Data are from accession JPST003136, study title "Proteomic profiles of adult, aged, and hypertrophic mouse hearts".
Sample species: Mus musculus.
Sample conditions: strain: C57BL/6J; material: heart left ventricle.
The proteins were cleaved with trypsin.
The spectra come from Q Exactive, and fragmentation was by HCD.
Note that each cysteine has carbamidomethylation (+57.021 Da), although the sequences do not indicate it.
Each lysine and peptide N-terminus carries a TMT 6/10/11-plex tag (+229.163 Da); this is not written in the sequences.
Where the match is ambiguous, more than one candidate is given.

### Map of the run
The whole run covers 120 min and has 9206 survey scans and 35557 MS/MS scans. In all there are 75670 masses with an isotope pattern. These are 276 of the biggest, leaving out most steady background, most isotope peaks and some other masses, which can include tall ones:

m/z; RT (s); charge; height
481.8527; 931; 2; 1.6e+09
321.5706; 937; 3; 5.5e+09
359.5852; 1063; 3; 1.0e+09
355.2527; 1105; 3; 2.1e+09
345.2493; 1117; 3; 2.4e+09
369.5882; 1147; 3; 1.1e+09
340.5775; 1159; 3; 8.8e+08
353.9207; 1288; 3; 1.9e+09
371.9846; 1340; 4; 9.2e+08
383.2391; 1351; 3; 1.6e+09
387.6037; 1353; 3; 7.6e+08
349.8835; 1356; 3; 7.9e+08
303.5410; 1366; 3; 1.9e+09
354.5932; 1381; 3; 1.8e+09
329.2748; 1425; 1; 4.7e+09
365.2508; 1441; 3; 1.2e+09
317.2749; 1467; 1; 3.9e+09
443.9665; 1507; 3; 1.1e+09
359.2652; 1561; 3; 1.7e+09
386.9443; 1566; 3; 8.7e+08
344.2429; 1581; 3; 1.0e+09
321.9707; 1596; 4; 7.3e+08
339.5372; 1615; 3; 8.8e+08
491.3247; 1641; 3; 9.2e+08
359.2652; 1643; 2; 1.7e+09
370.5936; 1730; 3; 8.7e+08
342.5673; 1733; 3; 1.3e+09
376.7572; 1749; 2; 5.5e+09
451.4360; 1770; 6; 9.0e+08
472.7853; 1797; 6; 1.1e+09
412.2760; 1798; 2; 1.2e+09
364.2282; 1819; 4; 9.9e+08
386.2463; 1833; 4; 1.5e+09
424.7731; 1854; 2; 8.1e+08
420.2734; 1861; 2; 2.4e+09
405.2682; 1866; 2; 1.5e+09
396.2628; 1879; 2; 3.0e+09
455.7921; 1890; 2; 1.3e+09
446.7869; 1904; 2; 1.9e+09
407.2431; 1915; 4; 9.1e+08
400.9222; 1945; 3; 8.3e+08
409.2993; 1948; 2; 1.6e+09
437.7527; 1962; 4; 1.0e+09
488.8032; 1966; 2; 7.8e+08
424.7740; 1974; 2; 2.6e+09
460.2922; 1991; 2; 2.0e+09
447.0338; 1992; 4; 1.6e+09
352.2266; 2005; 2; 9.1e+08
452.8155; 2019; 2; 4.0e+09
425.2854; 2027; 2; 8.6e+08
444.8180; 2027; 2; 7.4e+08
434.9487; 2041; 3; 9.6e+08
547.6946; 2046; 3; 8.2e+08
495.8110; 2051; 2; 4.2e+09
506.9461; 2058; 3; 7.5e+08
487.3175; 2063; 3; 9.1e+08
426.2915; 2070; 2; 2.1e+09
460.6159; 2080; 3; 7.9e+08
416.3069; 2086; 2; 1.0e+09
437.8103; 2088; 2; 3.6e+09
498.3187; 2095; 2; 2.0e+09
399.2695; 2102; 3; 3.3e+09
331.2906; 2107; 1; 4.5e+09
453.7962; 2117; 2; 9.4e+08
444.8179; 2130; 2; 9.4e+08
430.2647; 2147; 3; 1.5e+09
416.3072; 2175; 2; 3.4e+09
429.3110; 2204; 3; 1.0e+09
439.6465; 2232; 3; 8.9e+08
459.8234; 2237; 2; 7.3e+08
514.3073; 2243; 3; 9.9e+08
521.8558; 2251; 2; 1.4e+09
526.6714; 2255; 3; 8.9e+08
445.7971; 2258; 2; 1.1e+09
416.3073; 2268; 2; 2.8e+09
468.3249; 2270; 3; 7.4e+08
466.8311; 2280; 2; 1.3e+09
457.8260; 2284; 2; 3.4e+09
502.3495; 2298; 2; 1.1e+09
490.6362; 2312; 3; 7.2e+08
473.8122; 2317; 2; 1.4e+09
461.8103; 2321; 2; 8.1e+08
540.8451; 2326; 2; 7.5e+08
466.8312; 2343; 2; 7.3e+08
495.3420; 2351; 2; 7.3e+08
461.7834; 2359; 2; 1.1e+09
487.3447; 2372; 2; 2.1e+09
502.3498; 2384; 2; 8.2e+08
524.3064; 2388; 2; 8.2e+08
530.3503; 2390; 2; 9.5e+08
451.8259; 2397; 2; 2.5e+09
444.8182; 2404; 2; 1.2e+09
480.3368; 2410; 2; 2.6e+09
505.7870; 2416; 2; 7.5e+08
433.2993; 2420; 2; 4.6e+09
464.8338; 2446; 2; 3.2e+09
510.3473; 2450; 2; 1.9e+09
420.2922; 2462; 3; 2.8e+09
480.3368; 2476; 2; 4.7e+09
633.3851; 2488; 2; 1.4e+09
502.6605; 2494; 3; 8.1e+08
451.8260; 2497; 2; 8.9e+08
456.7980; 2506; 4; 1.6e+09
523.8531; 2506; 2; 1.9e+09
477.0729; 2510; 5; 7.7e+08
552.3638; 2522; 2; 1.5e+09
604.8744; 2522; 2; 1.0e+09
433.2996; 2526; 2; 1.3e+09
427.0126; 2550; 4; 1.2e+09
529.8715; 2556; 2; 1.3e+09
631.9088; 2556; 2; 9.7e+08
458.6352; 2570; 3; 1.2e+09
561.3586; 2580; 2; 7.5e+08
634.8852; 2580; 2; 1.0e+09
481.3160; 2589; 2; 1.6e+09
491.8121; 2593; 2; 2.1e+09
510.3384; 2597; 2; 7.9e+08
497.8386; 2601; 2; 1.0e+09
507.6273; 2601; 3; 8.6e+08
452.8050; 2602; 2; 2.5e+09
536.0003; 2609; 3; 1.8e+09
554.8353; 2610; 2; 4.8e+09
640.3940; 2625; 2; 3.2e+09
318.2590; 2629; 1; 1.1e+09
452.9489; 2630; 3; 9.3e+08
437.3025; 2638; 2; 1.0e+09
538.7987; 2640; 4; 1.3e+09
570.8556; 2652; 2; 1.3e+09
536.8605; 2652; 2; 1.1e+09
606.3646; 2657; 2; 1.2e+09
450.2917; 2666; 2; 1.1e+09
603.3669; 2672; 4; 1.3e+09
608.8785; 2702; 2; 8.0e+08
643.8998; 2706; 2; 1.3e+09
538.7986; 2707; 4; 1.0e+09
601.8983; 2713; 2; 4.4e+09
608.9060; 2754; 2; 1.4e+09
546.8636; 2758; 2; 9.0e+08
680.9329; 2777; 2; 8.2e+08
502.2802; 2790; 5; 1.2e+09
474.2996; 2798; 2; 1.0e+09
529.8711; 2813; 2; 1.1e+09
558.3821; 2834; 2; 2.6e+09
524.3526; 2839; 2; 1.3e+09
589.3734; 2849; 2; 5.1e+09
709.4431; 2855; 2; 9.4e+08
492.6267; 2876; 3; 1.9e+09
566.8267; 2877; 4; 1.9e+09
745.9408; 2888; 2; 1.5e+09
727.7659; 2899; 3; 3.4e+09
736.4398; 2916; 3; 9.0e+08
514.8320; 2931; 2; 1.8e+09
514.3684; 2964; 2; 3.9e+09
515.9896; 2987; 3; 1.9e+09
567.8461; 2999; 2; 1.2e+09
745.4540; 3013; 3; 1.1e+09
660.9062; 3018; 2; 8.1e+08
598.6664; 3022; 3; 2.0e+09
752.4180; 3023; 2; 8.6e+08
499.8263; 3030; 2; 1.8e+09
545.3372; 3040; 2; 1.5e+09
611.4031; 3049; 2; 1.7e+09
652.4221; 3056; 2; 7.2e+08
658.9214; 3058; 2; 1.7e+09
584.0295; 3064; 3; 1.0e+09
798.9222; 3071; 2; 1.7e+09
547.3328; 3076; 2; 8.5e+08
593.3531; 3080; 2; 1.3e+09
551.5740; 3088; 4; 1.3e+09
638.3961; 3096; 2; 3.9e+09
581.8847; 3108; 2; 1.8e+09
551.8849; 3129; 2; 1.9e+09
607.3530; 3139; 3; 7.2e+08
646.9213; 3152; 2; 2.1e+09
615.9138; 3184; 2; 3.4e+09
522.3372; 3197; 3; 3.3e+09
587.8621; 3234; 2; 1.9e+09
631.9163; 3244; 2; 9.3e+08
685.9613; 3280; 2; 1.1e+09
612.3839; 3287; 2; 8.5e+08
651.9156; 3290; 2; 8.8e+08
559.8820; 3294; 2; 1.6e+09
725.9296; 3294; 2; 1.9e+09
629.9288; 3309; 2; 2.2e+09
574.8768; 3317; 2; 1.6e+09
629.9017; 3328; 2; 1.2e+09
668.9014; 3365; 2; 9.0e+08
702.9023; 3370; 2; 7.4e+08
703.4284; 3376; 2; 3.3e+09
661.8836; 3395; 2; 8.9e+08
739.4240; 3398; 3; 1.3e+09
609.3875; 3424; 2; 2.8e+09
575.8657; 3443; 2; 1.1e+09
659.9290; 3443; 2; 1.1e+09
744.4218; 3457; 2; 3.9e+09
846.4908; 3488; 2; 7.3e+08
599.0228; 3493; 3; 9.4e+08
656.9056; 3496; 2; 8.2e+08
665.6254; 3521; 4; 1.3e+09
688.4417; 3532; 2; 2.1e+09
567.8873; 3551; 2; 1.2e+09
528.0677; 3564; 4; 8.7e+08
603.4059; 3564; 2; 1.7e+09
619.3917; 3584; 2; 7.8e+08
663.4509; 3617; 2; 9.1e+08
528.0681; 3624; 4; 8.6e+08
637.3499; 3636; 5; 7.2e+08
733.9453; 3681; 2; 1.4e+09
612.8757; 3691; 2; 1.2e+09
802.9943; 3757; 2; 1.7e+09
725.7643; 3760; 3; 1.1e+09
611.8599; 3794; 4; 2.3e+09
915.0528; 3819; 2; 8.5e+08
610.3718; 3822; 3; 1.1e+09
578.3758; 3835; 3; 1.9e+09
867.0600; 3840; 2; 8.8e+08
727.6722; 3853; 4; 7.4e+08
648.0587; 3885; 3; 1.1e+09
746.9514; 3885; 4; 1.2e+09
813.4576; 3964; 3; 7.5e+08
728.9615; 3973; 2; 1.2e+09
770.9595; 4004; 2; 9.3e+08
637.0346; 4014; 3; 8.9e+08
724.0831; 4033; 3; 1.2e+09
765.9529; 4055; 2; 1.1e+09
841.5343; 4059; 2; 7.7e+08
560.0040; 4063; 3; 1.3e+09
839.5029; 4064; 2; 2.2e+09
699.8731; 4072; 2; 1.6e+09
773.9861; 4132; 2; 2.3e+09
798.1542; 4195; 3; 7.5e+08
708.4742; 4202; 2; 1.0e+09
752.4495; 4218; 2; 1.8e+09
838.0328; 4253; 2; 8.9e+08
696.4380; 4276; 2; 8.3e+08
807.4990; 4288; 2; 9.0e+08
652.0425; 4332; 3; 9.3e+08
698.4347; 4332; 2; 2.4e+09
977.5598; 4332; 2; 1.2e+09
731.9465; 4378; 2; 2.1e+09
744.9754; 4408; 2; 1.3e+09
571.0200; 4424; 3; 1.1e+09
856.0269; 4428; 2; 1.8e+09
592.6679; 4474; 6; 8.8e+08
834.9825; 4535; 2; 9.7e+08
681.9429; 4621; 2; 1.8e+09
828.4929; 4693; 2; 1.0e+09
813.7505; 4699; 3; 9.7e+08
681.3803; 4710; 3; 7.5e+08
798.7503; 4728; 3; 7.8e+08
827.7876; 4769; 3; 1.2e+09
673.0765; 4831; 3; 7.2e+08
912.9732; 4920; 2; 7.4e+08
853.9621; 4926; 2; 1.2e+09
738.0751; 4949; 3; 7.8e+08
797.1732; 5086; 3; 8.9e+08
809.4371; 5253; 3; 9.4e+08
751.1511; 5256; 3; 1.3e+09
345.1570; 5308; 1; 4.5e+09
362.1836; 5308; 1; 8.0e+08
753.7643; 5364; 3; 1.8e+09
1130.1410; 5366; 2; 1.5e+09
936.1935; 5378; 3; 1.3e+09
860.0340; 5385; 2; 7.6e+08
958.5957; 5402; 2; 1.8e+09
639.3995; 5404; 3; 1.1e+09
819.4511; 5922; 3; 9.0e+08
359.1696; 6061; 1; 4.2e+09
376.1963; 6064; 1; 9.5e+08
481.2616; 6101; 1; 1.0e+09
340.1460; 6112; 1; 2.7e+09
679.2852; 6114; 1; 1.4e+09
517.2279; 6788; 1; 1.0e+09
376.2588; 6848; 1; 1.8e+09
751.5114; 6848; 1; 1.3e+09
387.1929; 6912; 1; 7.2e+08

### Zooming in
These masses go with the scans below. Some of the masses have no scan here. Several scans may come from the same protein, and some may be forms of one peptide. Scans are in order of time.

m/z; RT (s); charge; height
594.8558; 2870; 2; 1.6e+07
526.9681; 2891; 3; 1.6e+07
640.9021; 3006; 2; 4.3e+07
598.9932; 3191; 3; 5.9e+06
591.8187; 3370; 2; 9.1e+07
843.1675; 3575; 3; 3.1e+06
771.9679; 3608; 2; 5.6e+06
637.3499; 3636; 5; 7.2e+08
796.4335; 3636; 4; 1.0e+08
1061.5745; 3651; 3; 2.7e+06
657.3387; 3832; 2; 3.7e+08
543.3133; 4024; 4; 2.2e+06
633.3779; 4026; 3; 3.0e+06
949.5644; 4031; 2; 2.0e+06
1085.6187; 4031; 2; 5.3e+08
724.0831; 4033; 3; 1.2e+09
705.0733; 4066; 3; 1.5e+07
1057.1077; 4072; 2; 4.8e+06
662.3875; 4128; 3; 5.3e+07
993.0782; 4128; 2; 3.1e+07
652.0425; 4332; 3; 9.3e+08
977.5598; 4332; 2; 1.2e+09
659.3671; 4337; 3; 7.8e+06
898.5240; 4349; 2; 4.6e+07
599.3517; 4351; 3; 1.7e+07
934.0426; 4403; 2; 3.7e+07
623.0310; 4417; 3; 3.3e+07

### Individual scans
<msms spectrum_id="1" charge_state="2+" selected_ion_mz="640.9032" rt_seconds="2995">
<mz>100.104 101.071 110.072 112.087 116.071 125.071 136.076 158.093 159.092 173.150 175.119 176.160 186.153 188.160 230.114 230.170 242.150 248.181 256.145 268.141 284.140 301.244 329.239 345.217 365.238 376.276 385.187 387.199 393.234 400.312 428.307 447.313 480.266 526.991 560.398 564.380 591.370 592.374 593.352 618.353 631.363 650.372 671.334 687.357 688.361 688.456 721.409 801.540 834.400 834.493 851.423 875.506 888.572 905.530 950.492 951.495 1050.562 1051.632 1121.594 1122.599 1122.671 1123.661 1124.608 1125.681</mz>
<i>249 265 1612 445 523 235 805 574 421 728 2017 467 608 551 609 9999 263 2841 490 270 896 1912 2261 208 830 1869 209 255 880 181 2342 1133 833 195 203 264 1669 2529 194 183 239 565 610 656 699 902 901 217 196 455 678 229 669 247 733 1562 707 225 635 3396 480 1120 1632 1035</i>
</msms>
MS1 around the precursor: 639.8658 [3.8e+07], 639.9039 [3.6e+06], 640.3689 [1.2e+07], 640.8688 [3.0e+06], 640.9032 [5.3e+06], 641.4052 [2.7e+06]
Annotated peaks:
y1 +K 376.276
y2 +A 447.313
y3 +L 560.398
y5 +GA 688.456
y6 +I 801.540
y7 +S 888.572
b1 +Y 393.234
b2 +S 480.266
b3 +I 593.352
b4 +G 650.372
b5 +A 721.409
b6 +L 834.493
b7 +A 905.530
a1 365.238
imm Y 136.076
whole tag 230.170
Best match: YSIGALAK - 0.99
Protein: Myosin-6 (Myh6, Q02566)

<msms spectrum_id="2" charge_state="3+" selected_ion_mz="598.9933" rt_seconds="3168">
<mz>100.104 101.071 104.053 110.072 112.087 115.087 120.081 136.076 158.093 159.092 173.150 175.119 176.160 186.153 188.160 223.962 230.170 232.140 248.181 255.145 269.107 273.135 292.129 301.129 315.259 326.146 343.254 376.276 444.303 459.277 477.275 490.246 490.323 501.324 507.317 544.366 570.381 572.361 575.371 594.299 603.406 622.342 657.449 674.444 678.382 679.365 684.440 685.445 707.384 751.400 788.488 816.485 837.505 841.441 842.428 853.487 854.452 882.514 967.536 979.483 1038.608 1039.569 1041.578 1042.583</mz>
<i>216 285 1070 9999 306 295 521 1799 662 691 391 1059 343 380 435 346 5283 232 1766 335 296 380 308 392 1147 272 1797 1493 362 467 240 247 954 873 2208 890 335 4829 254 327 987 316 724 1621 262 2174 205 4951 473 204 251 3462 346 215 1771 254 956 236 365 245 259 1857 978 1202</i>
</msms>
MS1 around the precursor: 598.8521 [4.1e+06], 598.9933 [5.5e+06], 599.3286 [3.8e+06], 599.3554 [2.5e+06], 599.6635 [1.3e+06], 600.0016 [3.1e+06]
Annotated peaks:
y1 +K 376.276
y2 +M 507.317
y3 +N(deam) 622.342
y4 +G 679.365
y5 +Y 842.428
y6 +H 979.483
y6++ 490.246
b1 +L 343.254
b2 +T 444.303
b3 +G 501.324
b4 +A 572.361
b5 +I 685.445
b6 +M 816.485
b7++ +H 477.275
a1 315.259
a4 544.366
a5 657.449
a6 788.488
int. MH 269.107
int. HY-CO 273.135
int. HY 301.129
imm M 104.053
imm H 110.072
imm Y 136.076
whole tag 230.170
Best match: LTGAIMHYGN(deam)MK - 0.99
Protein: Myosin-6 (Myh6, Q02566)

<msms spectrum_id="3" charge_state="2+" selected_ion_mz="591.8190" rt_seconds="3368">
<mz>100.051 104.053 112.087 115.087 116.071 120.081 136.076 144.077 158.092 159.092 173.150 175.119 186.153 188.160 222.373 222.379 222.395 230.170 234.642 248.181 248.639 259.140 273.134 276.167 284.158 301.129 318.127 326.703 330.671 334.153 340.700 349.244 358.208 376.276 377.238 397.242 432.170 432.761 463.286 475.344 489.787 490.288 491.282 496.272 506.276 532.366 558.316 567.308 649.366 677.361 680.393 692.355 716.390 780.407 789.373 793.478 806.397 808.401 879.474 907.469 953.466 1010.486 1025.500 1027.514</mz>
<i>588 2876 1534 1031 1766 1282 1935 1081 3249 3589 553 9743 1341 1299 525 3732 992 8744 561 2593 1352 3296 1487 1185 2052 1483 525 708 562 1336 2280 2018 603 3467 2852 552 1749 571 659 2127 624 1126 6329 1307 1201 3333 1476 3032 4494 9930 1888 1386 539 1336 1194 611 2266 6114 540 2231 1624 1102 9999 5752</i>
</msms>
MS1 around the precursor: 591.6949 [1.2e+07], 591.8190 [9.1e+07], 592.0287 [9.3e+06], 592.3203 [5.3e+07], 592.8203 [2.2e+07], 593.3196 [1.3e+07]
Annotated peaks:
y1 +R 175.119
y2 +T 276.167
y4 +MV 506.276
y5 +W 692.355
y6 +N 806.397
b1 +F 377.238
b2 +N 491.282
b3 +W 677.361
b4 +M 808.401
b5 +V 907.469
y1-NH3 158.092
y2-NH3 259.140
y3-NH3 358.208
y6-NH3 789.373
a1 349.244
a2 463.286
a3 649.366
a4 780.407
a5 879.474
int. NW-CO 273.134
int. NW 301.129
int. WM 318.127
int. NWM 432.170
imm M 104.053
imm R-NH3 112.087
imm F 120.081
imm W 159.092
whole tag 230.170
Best match: FNWMVTR - 0.99
Protein: Myosin-6 (Myh6, Q02566) (or a close relative)

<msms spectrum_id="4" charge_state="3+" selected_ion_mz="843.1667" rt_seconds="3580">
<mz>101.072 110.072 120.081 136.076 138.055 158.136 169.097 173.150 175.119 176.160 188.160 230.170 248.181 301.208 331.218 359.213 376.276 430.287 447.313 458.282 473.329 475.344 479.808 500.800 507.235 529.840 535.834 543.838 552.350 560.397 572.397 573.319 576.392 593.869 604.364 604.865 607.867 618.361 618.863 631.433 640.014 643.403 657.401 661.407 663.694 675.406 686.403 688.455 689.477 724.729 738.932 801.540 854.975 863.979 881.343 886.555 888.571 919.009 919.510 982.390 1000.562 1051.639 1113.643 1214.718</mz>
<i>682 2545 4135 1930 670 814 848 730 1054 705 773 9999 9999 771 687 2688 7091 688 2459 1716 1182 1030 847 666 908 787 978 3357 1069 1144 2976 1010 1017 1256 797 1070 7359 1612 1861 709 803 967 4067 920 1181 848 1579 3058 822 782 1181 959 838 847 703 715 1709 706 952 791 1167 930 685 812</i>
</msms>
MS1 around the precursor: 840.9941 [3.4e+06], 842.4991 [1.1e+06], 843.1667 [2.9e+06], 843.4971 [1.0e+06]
Against scan 1, this peptide measures about 1246.69 Da heavier. Shared peaks include scan 1's y1, y2, y3, y5, y6 and y7.
Annotated peaks:
y1 +K 376.276
y2 +A 447.313
y3 +L 560.397
y4 +A 631.433
y5 +G 688.455
y6 +I 801.540
y7 +S 888.571
y8 +Y 1051.639
b5++ 479.808
b6++ +Q 543.838
b7 +Q 1214.718
b7++ 607.867
b8++ +V 657.401
b9++ +Y 738.932
b11++ +YS 863.979
y2-NH3 430.287
b11-H2O++ 854.975
imm Q 101.072
imm Y 136.076
whole tag 230.170
Best match: KGQSVQQVYYSIGALAK - 0.99
Protein: Myosin-6 (Myh6, Q02566)

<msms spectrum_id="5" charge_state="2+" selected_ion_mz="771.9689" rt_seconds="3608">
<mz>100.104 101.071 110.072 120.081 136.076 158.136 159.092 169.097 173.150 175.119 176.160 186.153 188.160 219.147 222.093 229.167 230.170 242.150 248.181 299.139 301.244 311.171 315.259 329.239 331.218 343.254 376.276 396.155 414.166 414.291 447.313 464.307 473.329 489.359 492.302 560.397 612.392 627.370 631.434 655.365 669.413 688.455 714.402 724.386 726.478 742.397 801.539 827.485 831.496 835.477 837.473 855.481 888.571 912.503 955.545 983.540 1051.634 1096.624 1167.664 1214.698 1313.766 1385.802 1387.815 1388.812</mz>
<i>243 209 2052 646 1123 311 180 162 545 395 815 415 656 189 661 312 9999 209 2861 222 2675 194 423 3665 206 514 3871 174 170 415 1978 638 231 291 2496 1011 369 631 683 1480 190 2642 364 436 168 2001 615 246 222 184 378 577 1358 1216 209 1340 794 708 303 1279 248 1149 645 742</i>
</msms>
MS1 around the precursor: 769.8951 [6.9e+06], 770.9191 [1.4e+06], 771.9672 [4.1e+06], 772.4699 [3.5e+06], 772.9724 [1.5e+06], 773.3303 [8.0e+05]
Relative to scan 1, the neutral mass is about 262.13 Da heavier. Shared peaks include scan 1's y1, y2, y3, y5, y6 and y7. Moved by the same mass: scan 1's b1 to 655.365 (b3 here), b2 to 742.397 (b4 here), b3 to 855.481 (b5 here), b4 to 912.503 (b6 here), b5 to 983.540 (b7 here).
Annotated peaks:
y1 +K 376.276
y2 +A 447.313
y3 +L 560.397
y4 +A 631.434
y5 +G 688.455
y6 +I 801.539
y7 +S 888.571
y8 +Y 1051.634
y9 +Y 1214.698
b1 +V 329.239
b2 +Y 492.302
b3 +Y 655.365
b4 +S 742.397
b5 +I 855.481
b6 +G 912.503
b7 +A 983.540
b8 +L 1096.624
b9 +A 1167.664
b4-H2O 724.386
b5-H2O 837.473
a1 301.244
a2 464.307
a3 627.370
a4 714.402
a5 827.485
a7 955.545
int. IGA 242.150
int. YYS-H2O 396.155
int. YYS 414.166
imm Y 136.076
whole tag 230.170
Best match: VYYSIGALAK - 0.99
Protein: Myosin-6 (Myh6, Q02566)

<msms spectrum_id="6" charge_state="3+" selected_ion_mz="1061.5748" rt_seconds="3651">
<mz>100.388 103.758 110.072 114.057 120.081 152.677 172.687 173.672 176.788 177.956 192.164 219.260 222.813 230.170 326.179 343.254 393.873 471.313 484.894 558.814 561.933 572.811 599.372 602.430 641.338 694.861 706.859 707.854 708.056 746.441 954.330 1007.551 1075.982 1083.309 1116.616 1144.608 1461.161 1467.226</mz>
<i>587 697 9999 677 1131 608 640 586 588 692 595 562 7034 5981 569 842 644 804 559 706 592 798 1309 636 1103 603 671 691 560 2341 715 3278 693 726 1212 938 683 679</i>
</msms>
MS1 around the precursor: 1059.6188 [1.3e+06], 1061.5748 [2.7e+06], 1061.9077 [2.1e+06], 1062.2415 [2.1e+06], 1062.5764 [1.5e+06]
Annotated peaks:
b1 +L 343.254
b2 +Q 471.313
b3 +Q 599.372
b4 +F 746.441
b6 +FN 1007.551
b7 +H 1144.608
b7++ 572.811
b8++ +H 641.338
b9++ +M 706.859
a7 1116.616
imm H 110.072
imm F 120.081
whole tag 230.170
Best match: LQQFFNHHMFVLEQEEYKK - 0.90
Protein: Myosin-6 (Myh6, Q02566) (or a close relative)

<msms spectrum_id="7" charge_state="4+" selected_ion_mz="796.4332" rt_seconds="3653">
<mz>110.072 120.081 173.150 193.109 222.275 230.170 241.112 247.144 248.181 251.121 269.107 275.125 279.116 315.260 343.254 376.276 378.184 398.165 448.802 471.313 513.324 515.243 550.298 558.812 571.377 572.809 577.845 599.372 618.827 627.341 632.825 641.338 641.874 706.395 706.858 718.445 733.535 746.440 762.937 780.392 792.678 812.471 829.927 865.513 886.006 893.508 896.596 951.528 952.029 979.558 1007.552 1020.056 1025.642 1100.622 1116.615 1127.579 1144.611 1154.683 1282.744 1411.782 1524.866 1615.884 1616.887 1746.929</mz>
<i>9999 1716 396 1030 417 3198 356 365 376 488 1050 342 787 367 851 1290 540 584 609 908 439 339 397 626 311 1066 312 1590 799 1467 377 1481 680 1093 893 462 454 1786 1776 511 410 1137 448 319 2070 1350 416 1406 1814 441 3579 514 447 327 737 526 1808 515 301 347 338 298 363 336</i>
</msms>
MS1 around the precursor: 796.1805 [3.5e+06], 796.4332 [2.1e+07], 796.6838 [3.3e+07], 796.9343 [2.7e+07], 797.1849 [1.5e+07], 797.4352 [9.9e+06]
Same neutral mass as scan 6, in a different charge state and at about the same time. The peaks in common include that scan's b2, b3, b4, b6, b7, b7++, b8++ and b9++.
Annotated peaks:
y1 +K 376.276
y2 +K 733.535
y3 +Y 896.596
y3++ 448.802
y4 +E 1025.642
y4++ 513.324
y5 +E 1154.683
y5++ 577.845
y6 +Q 1282.744
y6++ 641.874
y7 +E 1411.782
y7++ 706.395
y8 +L 1524.866
y8++ 762.937
y9++ +V 812.471
y10++ +F 886.006
y11++ +M 951.528
y12++ +H 1020.056
b1 +L 343.254
b2 +Q 471.313
b3 +Q 599.372
b4 +F 746.440
b5 +F 893.508
b6 +N 1007.552
b7 +H 1144.611
b7++ 572.809
b8++ +H 641.338
b9++ +M 706.858
b10++ +F 780.392
b11++ +V 829.927
b7-NH3 1127.579
b8-NH3++ 632.825
a1 315.260
a3 571.377
a4 718.445
a5 865.513
a6 979.558
a7 1116.615
int. HM-CO 241.112
int. FV 247.144
int. MF-CO 251.121
int. HM 269.107
int. HH 275.125
int. MF 279.116
int. MFV 378.184
int. HMFV 515.243
imm H 110.072
imm F 120.081
whole tag 230.170
y11++ M+1 952.029
Best match: LQQFFNHHMFVLEQEEYKK - 0.99
Protein: Myosin-6 (Myh6, Q02566) (or a close relative)

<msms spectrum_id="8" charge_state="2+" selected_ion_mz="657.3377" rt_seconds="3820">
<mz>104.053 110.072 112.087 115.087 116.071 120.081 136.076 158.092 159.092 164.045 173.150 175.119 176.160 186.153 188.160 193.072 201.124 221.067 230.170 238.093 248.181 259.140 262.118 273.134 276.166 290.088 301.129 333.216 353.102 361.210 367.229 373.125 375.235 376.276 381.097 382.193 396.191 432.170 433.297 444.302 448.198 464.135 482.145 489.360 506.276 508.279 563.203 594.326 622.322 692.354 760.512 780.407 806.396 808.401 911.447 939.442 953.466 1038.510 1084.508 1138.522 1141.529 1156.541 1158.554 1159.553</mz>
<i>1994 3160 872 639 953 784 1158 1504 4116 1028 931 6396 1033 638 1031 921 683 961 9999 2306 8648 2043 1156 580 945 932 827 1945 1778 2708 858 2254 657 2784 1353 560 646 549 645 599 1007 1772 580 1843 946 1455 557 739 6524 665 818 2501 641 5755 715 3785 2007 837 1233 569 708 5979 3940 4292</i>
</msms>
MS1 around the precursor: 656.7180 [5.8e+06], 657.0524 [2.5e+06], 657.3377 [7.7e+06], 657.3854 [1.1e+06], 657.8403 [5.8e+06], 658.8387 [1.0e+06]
Compared with scan 3, the neutral mass is about 131.04 Da heavier. Recurring here: that scan's y1, y2, y4, y5 and y6. Shifted by that mass: that scan's b1 to 508.279 (b2 here), b2 to 622.322 (b3 here), b3 to 808.401 (b4 here), b4 to 939.442 (b5 here), b5 to 1038.510 (b6 here).
Annotated peaks:
y1 +R 175.119
y2 +T 276.166
y3 +V 375.235
y4 +M 506.276
y5 +W 692.354
y6 +N 806.396
y7 +F 953.466
b1 +M 361.210
b2 +F 508.279
b3 +N 622.322
b4 +W 808.401
b5 +M 939.442
b6 +V 1038.510
y1-NH3 158.092
y2-NH3 259.140
a1 333.216
a3 594.326
a4 780.407
a5 911.447
int. NWM 432.170
int. FNW 448.198
imm M 104.053
imm R-NH3 112.087
imm F 120.081
imm W 159.092
whole tag 230.170
Best match: MFNWMVTR - 0.99
Protein: Myosin-6 (Myh6, Q02566) (or a close relative)

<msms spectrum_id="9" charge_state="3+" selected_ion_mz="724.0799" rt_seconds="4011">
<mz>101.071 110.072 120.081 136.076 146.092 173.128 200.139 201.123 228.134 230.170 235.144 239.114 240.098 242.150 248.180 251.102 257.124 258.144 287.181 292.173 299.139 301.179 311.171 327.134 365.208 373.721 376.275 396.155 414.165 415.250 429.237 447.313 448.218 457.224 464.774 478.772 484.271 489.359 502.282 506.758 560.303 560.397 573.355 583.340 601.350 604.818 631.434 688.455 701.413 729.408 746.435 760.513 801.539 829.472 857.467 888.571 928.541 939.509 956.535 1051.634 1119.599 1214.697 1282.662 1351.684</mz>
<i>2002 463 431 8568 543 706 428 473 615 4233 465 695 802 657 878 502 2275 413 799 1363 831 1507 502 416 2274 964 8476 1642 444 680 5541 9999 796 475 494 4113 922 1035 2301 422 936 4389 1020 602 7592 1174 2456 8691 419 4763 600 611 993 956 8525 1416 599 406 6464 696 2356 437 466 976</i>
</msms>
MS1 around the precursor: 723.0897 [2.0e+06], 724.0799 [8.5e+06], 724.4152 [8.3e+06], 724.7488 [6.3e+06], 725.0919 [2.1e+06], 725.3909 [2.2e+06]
Compared with scan 4, this peptide measures about 357.26 Da lighter. Recurring here: that scan's y1, y2, y3, y4, y5, y6, y7 and y8. Shifted by that mass: that scan's b7 to 857.467 (b6 here).
Annotated peaks:
y1 +K 376.275
y2 +A 447.313
y3 +L 560.397
y4 +A 631.434
y5 +G 688.455
y6 +I 801.539
y7 +S 888.571
y8 +Y 1051.634
y9 +Y 1214.697
b2 +GQ 415.250
b3 +S 502.282
b4 +V 601.350
b5 +Q 729.408
b6 +Q 857.467
b7 +V 956.535
b8 +Y 1119.599
b9 +Y 1282.662
b3-H2O 484.271
b4-H2O 583.340
b7-NH3 939.509
b10-H2O 1351.684
a4 573.355
a5 701.413
a6 829.472
a7 928.541
int. SI-CO 173.128
int. VQ-CO 200.139
int. SI 201.123
int. VQ 228.134
int. IGA 242.150
int. YS 251.102
int. QQ 257.124
int. SIG 258.144
int. YY-CO 299.139
int. YY 327.134
int. YYS-H2O 396.155
int. YYS 414.165
imm Q 101.071
imm Y 136.076
whole tag 230.170
Best match: GQSVQQVYYSIGALAK - 0.99
Protein: Myosin-6 (Myh6, Q02566)

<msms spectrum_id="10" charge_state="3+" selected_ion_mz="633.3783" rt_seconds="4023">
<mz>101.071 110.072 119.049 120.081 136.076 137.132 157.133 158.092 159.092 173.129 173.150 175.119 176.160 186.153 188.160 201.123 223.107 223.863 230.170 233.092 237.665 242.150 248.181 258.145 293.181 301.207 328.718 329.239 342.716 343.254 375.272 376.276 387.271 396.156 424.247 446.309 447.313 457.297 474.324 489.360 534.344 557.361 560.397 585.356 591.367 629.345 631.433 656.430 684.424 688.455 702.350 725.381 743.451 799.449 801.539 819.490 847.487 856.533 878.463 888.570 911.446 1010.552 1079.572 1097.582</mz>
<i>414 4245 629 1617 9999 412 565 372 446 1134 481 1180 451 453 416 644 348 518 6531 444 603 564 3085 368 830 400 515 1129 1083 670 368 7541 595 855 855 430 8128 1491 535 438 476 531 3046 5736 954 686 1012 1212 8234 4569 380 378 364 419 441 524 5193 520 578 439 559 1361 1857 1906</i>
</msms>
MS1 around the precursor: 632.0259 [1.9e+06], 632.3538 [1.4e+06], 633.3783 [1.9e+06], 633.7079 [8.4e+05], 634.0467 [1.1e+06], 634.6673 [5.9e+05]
Against scan 9, this peptide measures about 272.10 Da lighter. The peaks in common include that scan's y1, y2, y3, y4, y5, y6 and y7. Moved by the same mass: scan 9's b4 to 329.239 (b1 here), b5 to 457.297 (b2 here), b6 to 585.356 (b3 here), b7 to 684.424 (b4 here), b8 to 847.487 (b5 here).
Annotated peaks:
y1 +K 376.276
y2 +A 447.313
y3 +L 560.397
y4 +A 631.433
y5 +G 688.455
y6 +I 801.539
y7 +S 888.570
b1 +V 329.239
b2 +Q 457.297
b3 +Q 585.356
b4 +V 684.424
b5 +Y 847.487
b6 +Y 1010.552
b7 +S 1097.582
b7-H2O 1079.572
a3 557.361
a4 656.430
a5 819.490
int. SI-CO 173.129
int. SI 201.123
int. IGA 242.150
int. SIG 258.145
imm Q 101.071
imm Y 136.076
whole tag 230.170
Best match: VQQVYYSIGALAK - 0.99
Protein: Myosin-6 (Myh6, Q02566)

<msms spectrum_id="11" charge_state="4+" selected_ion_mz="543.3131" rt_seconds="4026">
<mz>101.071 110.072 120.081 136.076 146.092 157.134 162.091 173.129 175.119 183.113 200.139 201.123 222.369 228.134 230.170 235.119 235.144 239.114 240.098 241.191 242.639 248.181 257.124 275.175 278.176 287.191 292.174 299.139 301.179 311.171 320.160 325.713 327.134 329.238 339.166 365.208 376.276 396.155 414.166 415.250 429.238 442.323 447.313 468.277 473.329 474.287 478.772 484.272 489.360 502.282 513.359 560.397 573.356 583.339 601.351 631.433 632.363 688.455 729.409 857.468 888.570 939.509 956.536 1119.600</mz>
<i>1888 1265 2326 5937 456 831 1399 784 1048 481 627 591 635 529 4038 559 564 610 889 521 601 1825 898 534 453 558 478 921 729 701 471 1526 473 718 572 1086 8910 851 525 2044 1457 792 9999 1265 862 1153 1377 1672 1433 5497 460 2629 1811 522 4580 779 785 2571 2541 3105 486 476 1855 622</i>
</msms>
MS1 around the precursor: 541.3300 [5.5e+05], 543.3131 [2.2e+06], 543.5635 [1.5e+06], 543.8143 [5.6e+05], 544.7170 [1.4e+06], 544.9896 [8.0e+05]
Same neutral mass as scan 9, at another charge and at about the same time. Shared peaks include scan 9's b7, b8, y1, y2, y3, y4, y5 and y7.
Annotated peaks:
y1 +K 376.276
y2 +A 447.313
y3 +L 560.397
y4 +A 631.433
y5 +G 688.455
y7 +SI 888.570
b1 +G 287.191
b2 +Q 415.250
b3 +S 502.282
b4 +V 601.351
b5 +Q 729.409
b6 +Q 857.468
b7 +V 956.536
b8 +Y 1119.600
b3-H2O 484.272
b4-H2O 583.339
b7-NH3 939.509
a3 474.287
a4 573.356
int. SI-CO 173.129
int. SI-H2O 183.113
int. VQ-CO 200.139
int. SI 201.123
int. VQ 228.134
int. QQ 257.124
int. YY-CO 299.139
int. YY 327.134
int. YYS-H2O 396.155
int. YYS 414.166
imm Q 101.071
imm Y 136.076
whole tag 230.170
Best match: GQSVQQVYYSIGALAK - 0.99
Protein: Myosin-6 (Myh6, Q02566)

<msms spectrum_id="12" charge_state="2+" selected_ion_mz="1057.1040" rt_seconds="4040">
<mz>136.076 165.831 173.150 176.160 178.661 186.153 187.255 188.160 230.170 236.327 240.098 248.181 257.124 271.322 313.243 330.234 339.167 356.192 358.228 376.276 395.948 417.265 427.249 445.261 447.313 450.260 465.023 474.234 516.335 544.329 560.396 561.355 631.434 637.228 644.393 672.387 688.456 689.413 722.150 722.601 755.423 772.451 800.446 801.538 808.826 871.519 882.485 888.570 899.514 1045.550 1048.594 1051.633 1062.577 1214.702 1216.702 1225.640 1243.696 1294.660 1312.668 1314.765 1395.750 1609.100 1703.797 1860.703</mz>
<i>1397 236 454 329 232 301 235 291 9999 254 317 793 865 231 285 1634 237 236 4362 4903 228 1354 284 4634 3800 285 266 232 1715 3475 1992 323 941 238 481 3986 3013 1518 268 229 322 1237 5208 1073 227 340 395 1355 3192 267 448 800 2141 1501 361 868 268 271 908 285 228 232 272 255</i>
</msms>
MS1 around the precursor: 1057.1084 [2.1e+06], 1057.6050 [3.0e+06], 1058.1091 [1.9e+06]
Relative to scan 9, the neutral mass is about 57.02 Da lighter. The peaks in common include scan 9's y2, y3, y4, y5, y6, y7, y8 and y9. Shifted by that mass: scan 9's b2 to 358.228 (b1 here), b3 to 445.261 (b2 here), b4 to 544.329 (b3 here), b5 to 672.387 (b4 here), b6 to 800.446 (b5 here).
Annotated peaks:
y1 +K 376.276
y2 +A 447.313
y3 +L 560.396
y4 +A 631.434
y5 +G 688.456
y6 +I 801.538
y7 +S 888.570
y8 +Y 1051.633
y9 +Y 1214.702
b1 +Q 358.228
b2 +S 445.261
b3 +V 544.329
b4 +Q 672.387
b5 +Q 800.446
b6 +V 899.514
b7 +Y 1062.577
b8 +Y 1225.640
b9 +S 1312.668
b2-H2O 427.249
b6-NH3 882.485
b7-NH3 1045.550
b9-H2O 1294.660
a1 330.234
a2 417.265
a3 516.335
a4 644.393
a5 772.451
a6 871.519
p-NH3++ 1048.594
int. QQ 257.124
int. VQQ 356.192
imm Y 136.076
whole tag 230.170
Best match: QSVQQVYYSIGALAK - 0.99
Protein: Myosin-6 (Myh6, Q02566)

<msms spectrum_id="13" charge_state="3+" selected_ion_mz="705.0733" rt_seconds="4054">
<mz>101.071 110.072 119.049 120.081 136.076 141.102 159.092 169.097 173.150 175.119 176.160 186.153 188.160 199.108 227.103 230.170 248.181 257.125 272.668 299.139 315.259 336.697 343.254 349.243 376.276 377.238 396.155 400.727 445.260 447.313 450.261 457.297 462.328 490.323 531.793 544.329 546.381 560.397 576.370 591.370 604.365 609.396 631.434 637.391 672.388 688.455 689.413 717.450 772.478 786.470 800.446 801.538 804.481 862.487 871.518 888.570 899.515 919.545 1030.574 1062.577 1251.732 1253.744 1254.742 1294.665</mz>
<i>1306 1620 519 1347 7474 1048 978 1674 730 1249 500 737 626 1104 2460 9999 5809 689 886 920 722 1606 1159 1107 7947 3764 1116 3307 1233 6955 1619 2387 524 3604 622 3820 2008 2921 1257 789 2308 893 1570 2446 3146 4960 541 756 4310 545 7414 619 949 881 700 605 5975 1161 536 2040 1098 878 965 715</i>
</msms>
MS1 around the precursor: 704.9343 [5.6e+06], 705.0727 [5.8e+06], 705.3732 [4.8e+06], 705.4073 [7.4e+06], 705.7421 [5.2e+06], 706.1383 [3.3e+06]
The same neutral mass as scan 12, in a different charge state and at about the same time. Shared peaks include that scan's b7, y1, y2, y3, y4, y5, y6 and y7.
Annotated peaks:
y1 +K 376.276
y2 +A 447.313
y3 +L 560.397
y4 +A 631.434
y5 +G 688.455
y6 +I 801.538
y7 +S 888.570
b2 +QS 445.260
b3 +V 544.329
b4 +Q 672.388
b5 +Q 800.446
b6 +V 899.515
b7 +Y 1062.577
b9-H2O 1294.665
a6 871.518
int. QQ 257.125
imm Q 101.071
imm Y 136.076
whole tag 230.170
Best match: QSVQQVYYSIGALAK - 0.99
Protein: Myosin-6 (Myh6, Q02566)

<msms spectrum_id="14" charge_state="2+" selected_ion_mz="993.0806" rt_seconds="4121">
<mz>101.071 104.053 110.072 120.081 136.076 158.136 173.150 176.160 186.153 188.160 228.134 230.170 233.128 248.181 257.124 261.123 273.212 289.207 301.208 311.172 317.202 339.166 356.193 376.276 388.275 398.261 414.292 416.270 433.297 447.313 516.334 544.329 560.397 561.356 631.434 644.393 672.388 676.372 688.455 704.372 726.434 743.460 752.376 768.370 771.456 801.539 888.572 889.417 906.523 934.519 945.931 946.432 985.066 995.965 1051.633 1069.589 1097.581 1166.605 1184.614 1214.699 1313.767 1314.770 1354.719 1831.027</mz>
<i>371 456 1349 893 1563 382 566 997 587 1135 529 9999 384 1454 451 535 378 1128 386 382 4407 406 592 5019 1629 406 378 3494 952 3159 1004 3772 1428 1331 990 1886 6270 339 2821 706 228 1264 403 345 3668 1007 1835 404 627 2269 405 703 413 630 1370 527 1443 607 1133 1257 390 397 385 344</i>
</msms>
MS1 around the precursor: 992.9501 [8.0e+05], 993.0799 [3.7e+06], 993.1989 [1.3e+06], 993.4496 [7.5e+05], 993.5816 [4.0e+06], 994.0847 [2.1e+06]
Compared with scan 10, this peptide measures about 87.03 Da heavier. Recurring here: that scan's y1, y2, y3, y4, y5, y6 and y7. Shifted by that mass: that scan's b1 to 416.270 (b2 here), b2 to 544.329 (b3 here), b3 to 672.388 (b4 here), b4 to 771.456 (b5 here), b5 to 934.519 (b6 here).
Annotated peaks:
y1 +K 376.276
y2 +A 447.313
y3 +L 560.397
y4 +A 631.434
y5 +G 688.455
y6 +I 801.539
y7 +S 888.572
y8 +Y 1051.633
y9 +Y 1214.699
y10 +V 1313.767
b1 +S 317.202
b2 +V 416.270
b3 +Q 544.329
b4 +Q 672.388
b5 +V 771.456
b6 +Y 934.519
b7 +Y 1097.581
b8 +S 1184.614
b10 +IG 1354.719
b2-H2O 398.261
b8-H2O 1166.605
a1 289.207
a2 388.275
a3 516.334
a4 644.393
a5 743.460
a6 906.523
a7 1069.589
int. VQ 228.134
int. QQ 257.124
int. VQQ 356.193
imm Q 101.071
imm Y 136.076
whole tag 230.170
y10 M+1 1314.770
Best match: SVQQVYYSIGALAK - 0.99
Protein: Myosin-6 (Myh6, Q02566)

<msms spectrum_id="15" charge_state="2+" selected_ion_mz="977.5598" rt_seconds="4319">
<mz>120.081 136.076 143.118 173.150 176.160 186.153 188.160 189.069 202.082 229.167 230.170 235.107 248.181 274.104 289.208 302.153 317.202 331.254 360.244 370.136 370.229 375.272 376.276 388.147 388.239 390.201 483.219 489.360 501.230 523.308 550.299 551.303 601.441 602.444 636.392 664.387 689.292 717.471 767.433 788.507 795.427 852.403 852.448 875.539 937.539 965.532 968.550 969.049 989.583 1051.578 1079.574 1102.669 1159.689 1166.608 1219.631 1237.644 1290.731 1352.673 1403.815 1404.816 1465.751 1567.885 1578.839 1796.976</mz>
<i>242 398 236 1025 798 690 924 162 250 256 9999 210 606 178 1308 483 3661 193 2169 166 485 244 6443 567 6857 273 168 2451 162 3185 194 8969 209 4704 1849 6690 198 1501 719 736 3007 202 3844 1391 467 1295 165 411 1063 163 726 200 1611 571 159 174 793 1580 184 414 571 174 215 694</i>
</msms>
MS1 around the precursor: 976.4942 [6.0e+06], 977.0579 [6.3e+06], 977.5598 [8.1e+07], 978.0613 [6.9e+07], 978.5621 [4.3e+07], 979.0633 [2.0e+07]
Annotated peaks:
y1 +K 376.276
y2 +L 489.360
y3 +L 602.444
y4 +D 717.471
y5 +A 788.507
y6 +S 875.539
y7 +N 989.583
y8 +L 1102.669
y9 +G 1159.689
y10 +M 1290.731
y11 +L 1403.815
b1 +S 317.202
b2 +A 388.239
b3 +Y 551.303
b4 +L 664.387
b5 +M 795.427
b6 +G 852.448
b7 +L 965.532
b8 +N 1079.574
b9 +S 1166.608
b10 +A 1237.644
b11 +D 1352.673
b12 +L 1465.751
b13 +L 1578.839
b2-H2O 370.229
b10-H2O 1219.631
a1 289.208
a2 360.244
a3 523.308
a4 636.392
a5 767.433
a7 937.539
a8 1051.578
p-H2O++ 968.550
p-NH3++ 969.049
int. MG 189.069
int. NS 202.082
int. AY 235.107
int. SAD 274.104
int. LMG 302.153
int. NSAD 388.147
imm Y 136.076
whole tag 230.170
Best match: SAYLMGLNSADLLK - 0.99
Protein: Myosin-6 (Myh6, Q02566) (or a close relative)

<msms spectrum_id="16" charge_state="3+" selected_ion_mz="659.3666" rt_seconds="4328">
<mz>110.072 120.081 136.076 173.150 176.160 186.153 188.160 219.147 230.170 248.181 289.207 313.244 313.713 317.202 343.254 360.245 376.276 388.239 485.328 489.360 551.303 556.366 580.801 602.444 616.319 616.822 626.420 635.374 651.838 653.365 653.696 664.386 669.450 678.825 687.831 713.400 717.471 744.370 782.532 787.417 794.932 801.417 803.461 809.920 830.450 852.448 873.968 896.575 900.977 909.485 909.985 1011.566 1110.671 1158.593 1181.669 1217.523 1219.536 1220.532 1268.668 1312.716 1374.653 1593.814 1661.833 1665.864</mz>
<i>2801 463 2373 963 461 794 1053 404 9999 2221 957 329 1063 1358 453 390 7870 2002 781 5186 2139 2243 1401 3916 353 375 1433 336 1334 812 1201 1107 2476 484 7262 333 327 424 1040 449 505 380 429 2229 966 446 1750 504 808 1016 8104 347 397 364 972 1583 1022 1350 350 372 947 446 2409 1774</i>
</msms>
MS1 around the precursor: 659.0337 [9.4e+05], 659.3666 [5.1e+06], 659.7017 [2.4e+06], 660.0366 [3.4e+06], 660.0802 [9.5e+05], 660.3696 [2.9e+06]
Relative to scan 15, the neutral mass is about 21.97 Da heavier. Shared peaks include scan 15's b1, b2, b3, b4, b6, y1, y2 and y3. Shifted by that mass: that scan's b11 to 1374.653, y7 to 1011.566, y9 to 1181.669, y10 to 1312.716.
Annotated peaks:
y1 +K 376.276
y2 +L 489.360
y3 +L 602.444
y7 1011.566
y9 +GL 1181.669
y10 +M 1312.716
y11++ +L 713.400
y12++ +Y 794.932
y13++ +A 830.450
b1 +S 317.202
b2 +A 388.239
b3 +Y 551.303
b4 +L 664.386
b6 +MG 852.448
b11 1374.653
a1 289.207
a2 360.245
p-H2O+++ 653.365
p-NH3+++ 653.696
imm Y 136.076
whole tag 230.170
Best match: SAYLMGLNSADLLK + a sodium ion in place of a proton (+21.982 Da) (site open) - 0.90
Protein: Myosin-6 (Myh6, Q02566) (or a close relative)

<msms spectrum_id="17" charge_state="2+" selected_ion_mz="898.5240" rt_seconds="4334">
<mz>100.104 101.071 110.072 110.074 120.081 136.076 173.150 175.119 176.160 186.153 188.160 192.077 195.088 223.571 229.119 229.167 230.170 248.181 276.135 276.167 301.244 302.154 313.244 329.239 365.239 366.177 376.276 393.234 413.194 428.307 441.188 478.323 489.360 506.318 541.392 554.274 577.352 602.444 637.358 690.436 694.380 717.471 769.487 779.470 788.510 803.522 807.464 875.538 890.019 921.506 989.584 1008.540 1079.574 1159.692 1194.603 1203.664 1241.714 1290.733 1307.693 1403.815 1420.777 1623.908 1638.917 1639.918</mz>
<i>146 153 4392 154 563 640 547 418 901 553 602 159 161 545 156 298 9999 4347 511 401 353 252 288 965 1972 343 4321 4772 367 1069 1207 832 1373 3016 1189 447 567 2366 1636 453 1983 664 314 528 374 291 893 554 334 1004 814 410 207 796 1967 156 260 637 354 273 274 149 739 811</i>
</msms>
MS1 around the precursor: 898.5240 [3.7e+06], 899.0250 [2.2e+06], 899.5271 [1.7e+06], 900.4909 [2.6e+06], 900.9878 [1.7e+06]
Relative to scan 15, the neutral mass is about 158.07 Da lighter. The peaks in common include scan 15's y3, y4, y5, y6, y7, y9, y10 and y11. Moved by the same mass: that scan's b3 to 393.234 (b1 here), b4 to 506.318 (b2 here), b5 to 637.358 (b3 here), b6 to 694.380 (b4 here), b7 to 807.464 (b5 here).
Annotated peaks:
y1 +K 376.276
y2 +L 489.360
y3 +L 602.444
y4 +D 717.471
y5 +A 788.510
y6 +S 875.538
y7 +N 989.584
y9 +GL 1159.692
y10 +M 1290.733
y11 +L 1403.815
b1 +Y 393.234
b2 +L 506.318
b3 +M 637.358
b4 +G 694.380
b5 +L 807.464
b6 +N 921.506
b7 +S 1008.540
b8 +A 1079.574
b9 +D 1194.603
b10 +L 1307.693
b11 +L 1420.777
a1 365.239
a2 478.323
a5 779.470
p-NH3++ 890.019
int. DL 229.119
int. LMG 302.154
imm Y 136.076
whole tag 230.170
Best match: YLMGLNSADLLK - 0.99
Protein: Myosin-6 (Myh6, Q02566) (or a close relative)

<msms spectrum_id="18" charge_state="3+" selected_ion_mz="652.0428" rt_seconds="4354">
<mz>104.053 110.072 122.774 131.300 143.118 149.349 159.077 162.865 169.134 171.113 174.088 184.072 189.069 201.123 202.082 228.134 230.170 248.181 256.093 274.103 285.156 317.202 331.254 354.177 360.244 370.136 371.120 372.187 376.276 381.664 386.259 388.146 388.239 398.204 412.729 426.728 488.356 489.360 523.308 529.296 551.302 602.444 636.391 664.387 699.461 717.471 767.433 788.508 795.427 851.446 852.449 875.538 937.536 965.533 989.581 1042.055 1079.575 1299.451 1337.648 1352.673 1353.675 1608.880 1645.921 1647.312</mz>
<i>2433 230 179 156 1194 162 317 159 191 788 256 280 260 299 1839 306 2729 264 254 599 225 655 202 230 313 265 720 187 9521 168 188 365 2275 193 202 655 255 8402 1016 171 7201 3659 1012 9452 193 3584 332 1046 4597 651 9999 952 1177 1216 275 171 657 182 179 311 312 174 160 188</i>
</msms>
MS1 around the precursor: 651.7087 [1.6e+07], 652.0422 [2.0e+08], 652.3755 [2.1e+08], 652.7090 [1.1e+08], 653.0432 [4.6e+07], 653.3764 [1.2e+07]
The same neutral mass as scan 15, in a different charge state. Recurring here: scan 15's b11, y1, y2, y3, y4, y5, y6 and y7.
Annotated peaks:
y1 +K 376.276
y2 +L 489.360
y3 +L 602.444
y4 +D 717.471
y5 +A 788.508
y6 +S 875.538
y7 +N 989.581
b1 +S 317.202
b2 +A 388.239
b3 +Y 551.302
b4 +L 664.387
b5 +M 795.427
b6 +G 852.449
b7 +L 965.533
b8 +N 1079.575
b11 +SAD 1352.673
y4-H2O 699.461
a2 360.244
a3 523.308
a4 636.391
a5 767.433
a7 937.536
int. GL-CO 143.118
int. SA 159.077
int. GL 171.113
int. NS-CO 174.088
int. NS-H2O 184.072
int. MG 189.069
int. NS 202.082
int. LN 228.134
int. SAD-H2O 256.093
int. SAD 274.103
int. GLN 285.156
int. GLNS 372.187
int. NSAD 388.146
imm M 104.053
whole tag 230.170
b11 M+1 1353.675
Best match: SAYLMGLNSADLLK - 0.99
Protein: Myosin-6 (Myh6, Q02566) (or a close relative)

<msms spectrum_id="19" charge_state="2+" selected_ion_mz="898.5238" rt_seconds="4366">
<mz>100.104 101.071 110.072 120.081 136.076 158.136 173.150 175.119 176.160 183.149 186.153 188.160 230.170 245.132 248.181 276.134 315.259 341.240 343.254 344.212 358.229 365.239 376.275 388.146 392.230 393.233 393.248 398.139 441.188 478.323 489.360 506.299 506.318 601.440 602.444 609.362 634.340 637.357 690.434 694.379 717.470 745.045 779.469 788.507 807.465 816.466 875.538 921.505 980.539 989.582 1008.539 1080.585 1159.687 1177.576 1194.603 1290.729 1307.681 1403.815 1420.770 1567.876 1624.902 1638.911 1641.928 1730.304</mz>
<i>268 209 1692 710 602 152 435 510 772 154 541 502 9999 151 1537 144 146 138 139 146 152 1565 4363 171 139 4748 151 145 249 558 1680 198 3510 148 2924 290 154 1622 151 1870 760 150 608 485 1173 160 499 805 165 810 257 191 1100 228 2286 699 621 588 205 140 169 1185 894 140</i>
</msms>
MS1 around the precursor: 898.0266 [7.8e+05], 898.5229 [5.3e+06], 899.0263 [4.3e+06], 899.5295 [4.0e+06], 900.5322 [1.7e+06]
The same precursor as scan 17. Shared peaks include scan 17's y3, y4, y5, y6, y7, y9, y10 and y11.
Annotated peaks:
y1 +K 376.275
y2 +L 489.360
y3 +L 602.444
y4 +D 717.470
y5 +A 788.507
y6 +S 875.538
y7 +N 989.582
y9 +GL 1159.687
y10 +M 1290.729
y11 +L 1403.815
b1 +Y 393.233
b2 +L 506.318
b3 +M 637.357
b4 +G 694.379
b5 +L 807.465
b6 +N 921.505
b7 +S 1008.539
b9 +AD 1194.603
b10 +L 1307.681
b11 +L 1420.770
b9-NH3 1177.576
a1 365.239
a2 478.323
a3 609.362
a5 779.469
a7 980.539
int. LM 245.132
int. NSAD 388.146
imm Y 136.076
whole tag 230.170
Best match: YLMGLNSADLLK - 0.99
Protein: Myosin-6 (Myh6, Q02566) (or a close relative)

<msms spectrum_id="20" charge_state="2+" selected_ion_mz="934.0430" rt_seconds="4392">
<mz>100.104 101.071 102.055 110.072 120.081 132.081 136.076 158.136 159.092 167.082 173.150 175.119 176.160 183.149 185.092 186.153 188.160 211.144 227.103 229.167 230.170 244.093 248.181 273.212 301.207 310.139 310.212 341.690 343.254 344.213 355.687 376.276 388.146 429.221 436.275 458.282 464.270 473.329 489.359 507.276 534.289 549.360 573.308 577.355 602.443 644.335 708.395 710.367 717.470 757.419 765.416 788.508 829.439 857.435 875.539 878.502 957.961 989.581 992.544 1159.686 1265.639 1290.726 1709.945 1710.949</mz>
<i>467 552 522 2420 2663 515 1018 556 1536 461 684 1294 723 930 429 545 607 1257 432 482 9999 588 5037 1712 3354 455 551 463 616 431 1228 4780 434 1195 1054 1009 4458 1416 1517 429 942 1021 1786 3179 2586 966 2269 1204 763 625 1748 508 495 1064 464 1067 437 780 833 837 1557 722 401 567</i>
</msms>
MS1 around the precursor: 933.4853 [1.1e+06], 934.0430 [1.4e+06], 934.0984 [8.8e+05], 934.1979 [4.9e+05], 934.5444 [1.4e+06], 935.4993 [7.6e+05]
Compared with scan 17, the neutral mass is about 71.04 Da heavier. The peaks in common include scan 17's y2, y3, y4, y5, y6, y7, y9 and y10. Shifted by that mass: that scan's b1 to 464.270 (b2 here), b2 to 577.355 (b3 here), b3 to 708.395 (b4 here), b4 to 765.416 (b5 here), b5 to 878.502 (b6 here).
Annotated peaks:
y1 +K 376.276
y2 +L 489.359
y3 +L 602.443
y4 +D 717.470
y5 +A 788.508
y6 +S 875.539
y7 +N 989.581
y9 +GL 1159.686
y10 +M 1290.726
b1 +A 301.207
b2 +Y 464.270
b3 +L 577.355
b4 +M 708.395
b5 +G 765.416
b6 +L 878.502
b7 +N 992.544
b10 +SAD 1265.639
a1 273.212
a2 436.275
a3 549.360
int. NSAD 388.146
imm Y 136.076
whole tag 230.170
Best match: AYLMGLNSADLLK - 0.99
Protein: Myosin-6 (Myh6, Q02566) (or a close relative)

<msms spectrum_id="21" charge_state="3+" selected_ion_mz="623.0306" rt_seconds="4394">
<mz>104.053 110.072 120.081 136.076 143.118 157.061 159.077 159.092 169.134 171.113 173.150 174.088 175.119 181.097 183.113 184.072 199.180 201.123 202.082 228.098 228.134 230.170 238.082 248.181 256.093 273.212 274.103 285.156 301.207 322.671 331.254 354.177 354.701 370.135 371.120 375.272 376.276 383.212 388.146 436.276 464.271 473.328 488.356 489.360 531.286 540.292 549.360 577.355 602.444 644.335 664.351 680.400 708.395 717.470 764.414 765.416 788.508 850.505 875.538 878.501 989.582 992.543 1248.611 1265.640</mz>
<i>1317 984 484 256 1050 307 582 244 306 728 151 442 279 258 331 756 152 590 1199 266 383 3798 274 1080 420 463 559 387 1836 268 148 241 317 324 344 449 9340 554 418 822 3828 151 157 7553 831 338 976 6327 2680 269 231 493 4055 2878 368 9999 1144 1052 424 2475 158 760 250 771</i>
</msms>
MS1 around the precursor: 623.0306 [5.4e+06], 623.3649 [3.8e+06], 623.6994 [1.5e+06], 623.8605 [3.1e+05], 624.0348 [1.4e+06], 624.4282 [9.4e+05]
Same neutral mass as scan 20, in a different charge state and at about the same time. Shared peaks include scan 20's b10, y1, y2, y3, y4, y5, y6 and y7.
Annotated peaks:
y1 +K 376.276
y2 +L 489.360
y3 +L 602.444
y4 +D 717.470
y5 +A 788.508
y6 +S 875.538
y7 +N 989.582
b1 +A 301.207
b2 +Y 464.271
b3 +L 577.355
b4 +M 708.395
b5 +G 765.416
b6 +L 878.501
b7 +N 992.543
b10 +SAD 1265.640
b10-NH3 1248.611
a1 273.212
a2 436.276
a3 549.360
a4 680.400
a6 850.505
int. GL-CO 143.118
int. SA 159.077
int. GL 171.113
int. NS-CO 174.088
int. NS-H2O 184.072
int. NS 202.082
int. LN 228.134
int. SAD-H2O 256.093
int. SAD 274.103
int. GLN 285.156
int. NSAD 388.146
imm M 104.053
imm Y 136.076
whole tag 230.170
Best match: AYLMGLNSADLLK - 0.99
Protein: Myosin-6 (Myh6, Q02566) (or a close relative)

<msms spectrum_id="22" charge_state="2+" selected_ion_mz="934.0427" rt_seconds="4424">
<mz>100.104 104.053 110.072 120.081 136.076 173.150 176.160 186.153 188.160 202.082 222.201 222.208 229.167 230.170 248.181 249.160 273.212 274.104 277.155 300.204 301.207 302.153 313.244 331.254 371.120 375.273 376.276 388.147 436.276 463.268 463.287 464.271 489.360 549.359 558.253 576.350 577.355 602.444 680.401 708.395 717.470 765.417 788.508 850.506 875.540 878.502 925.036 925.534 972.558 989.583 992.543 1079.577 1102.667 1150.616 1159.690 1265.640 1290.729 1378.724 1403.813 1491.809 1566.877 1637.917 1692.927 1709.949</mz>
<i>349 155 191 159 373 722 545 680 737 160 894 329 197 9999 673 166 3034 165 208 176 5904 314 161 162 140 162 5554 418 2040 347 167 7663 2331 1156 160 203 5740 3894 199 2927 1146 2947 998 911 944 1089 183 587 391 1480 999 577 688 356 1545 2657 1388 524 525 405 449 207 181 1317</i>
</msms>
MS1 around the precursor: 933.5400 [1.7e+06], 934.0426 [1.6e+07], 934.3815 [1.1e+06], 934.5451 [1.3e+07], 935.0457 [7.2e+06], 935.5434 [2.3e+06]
The same precursor as scan 20. Shared peaks include scan 20's y2, y3, y4, y5, y6, y7, y9 and y10.
Annotated peaks:
y1 +K 376.276
y2 +L 489.360
y3 +L 602.444
y4 +D 717.470
y5 +A 788.508
y6 +S 875.540
y7 +N 989.583
y8 +L 1102.667
y9 +G 1159.690
y10 +M 1290.729
y11 +L 1403.813
y12 +Y 1566.877
b1 +A 301.207
b2 +Y 464.271
b3 +L 577.355
b4 +M 708.395
b5 +G 765.417
b6 +L 878.502
b7 +N 992.543
b8 +S 1079.577
b9 +A 1150.616
b10 +D 1265.640
b11 +L 1378.724
b12 +L 1491.809
y7-NH3 972.558
a1 273.212
a2 436.276
a3 549.359
a4 680.401
a6 850.506
p-H2O++ 925.036
p-NH3++ 925.534
int. NS 202.082
int. YL-CO 249.160
int. SAD 274.104
int. YL 277.155
int. LMG 302.153
int. NSAD 388.147
imm M 104.053
imm Y 136.076
whole tag 230.170
Best match: AYLMGLNSADLLK - 0.99
Protein: Myosin-6 (Myh6, Q02566) (or a close relative)

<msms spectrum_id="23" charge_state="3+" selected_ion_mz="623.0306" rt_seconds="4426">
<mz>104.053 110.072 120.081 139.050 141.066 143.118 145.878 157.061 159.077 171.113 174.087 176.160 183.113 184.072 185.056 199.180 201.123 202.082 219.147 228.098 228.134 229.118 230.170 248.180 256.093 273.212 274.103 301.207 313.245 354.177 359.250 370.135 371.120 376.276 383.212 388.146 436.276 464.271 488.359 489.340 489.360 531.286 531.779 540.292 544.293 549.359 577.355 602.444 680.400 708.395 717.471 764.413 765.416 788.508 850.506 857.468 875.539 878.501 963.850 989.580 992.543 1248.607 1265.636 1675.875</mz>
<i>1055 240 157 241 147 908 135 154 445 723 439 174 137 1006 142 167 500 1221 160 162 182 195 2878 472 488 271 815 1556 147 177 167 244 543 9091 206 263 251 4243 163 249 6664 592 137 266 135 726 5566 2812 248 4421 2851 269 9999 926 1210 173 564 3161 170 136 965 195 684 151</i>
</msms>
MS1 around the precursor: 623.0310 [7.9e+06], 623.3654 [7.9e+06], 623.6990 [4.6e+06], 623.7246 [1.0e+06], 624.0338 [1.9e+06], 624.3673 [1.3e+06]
Same precursor as scan 21. Recurring here: that scan's b10, y1, y2, y3, y4, y5, y6 and y7.
Annotated peaks:
y1 +K 376.276
y2 +L 489.360
y3 +L 602.444
y4 +D 717.471
y5 +A 788.508
y6 +S 875.539
y7 +N 989.580
b1 +A 301.207
b2 +Y 464.271
b3 +L 577.355
b4 +M 708.395
b5 +G 765.416
b6 +L 878.501
b7 +N 992.543
b10 +SAD 1265.636
y1-NH3 359.250
b10-NH3 1248.607
a1 273.212
a2 436.276
a3 549.359
a4 680.400
a6 850.506
int. SA-H2O 141.066
int. GL-CO 143.118
int. SA 159.077
int. GL 171.113
int. NS-CO 174.087
int. NS-H2O 184.072
int. DL-CO 201.123
int. NS 202.082
int. LN 228.134
int. DL 229.118
int. SAD-H2O 256.093
int. SAD 274.103
int. NSAD 388.146
imm M 104.053
whole tag 230.170
Best match: AYLMGLNSADLLK - 0.99
Protein: Myosin-6 (Myh6, Q02566) (or a close relative)

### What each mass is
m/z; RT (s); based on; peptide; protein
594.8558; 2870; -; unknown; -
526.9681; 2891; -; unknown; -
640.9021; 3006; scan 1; YSIGALAK; Myh6
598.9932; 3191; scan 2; LTGAIMHYGN(deam)MK; Myh6
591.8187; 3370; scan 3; FNWMVTR; Myh6 (or a close relative)
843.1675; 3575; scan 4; KGQSVQQVYYSIGALAK; Myh6
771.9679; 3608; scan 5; VYYSIGALAK; Myh6
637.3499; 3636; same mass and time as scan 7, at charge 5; LQQFFNHHMFVLEQEEYKK; Myh6 (or a close relative)
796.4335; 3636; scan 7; LQQFFNHHMFVLEQEEYKK; Myh6 (or a close relative)
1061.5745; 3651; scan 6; LQQFFNHHMFVLEQEEYKK; Myh6 (or a close relative)
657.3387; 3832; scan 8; MFNWMVTR; Myh6 (or a close relative)
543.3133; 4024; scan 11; GQSVQQVYYSIGALAK; Myh6
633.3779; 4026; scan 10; VQQVYYSIGALAK; Myh6
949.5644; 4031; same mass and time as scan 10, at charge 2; VQQVYYSIGALAK; Myh6
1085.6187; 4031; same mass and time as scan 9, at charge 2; GQSVQQVYYSIGALAK; Myh6
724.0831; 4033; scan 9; GQSVQQVYYSIGALAK; Myh6
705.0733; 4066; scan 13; QSVQQVYYSIGALAK; Myh6
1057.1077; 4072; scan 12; QSVQQVYYSIGALAK; Myh6
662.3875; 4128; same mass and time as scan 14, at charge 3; SVQQVYYSIGALAK; Myh6
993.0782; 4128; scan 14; SVQQVYYSIGALAK; Myh6
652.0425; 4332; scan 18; SAYLMGLNSADLLK; Myh6 (or a close relative)
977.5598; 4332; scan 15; SAYLMGLNSADLLK; Myh6 (or a close relative)
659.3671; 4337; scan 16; SAYLMGLNSADLLK and a sodium ion in place of a proton (+21.982 Da), position not fixed by the fragments; Myh6 (or a close relative)
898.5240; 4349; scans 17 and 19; YLMGLNSADLLK; Myh6 (or a close relative)
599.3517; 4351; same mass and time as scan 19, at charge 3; YLMGLNSADLLK; Myh6 (or a close relative)
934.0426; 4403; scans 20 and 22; AYLMGLNSADLLK; Myh6 (or a close relative)
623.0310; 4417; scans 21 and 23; AYLMGLNSADLLK; Myh6 (or a close relative)

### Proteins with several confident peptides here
- Scans 1, 2, 3, 4, 5, 6, 7, 8, 9, 10, 11, 12, 13, 14, 15, 16, 17, 18, 19, 20, 21, 22 and 23: 14 peptides of Myosin-6 (Myh6, Q02566). These scans cover residues 353-364, 385-398, 414-430, 436-443 and 486-504 of its 1938 residues. 6 of the peptides could also come from a close relative.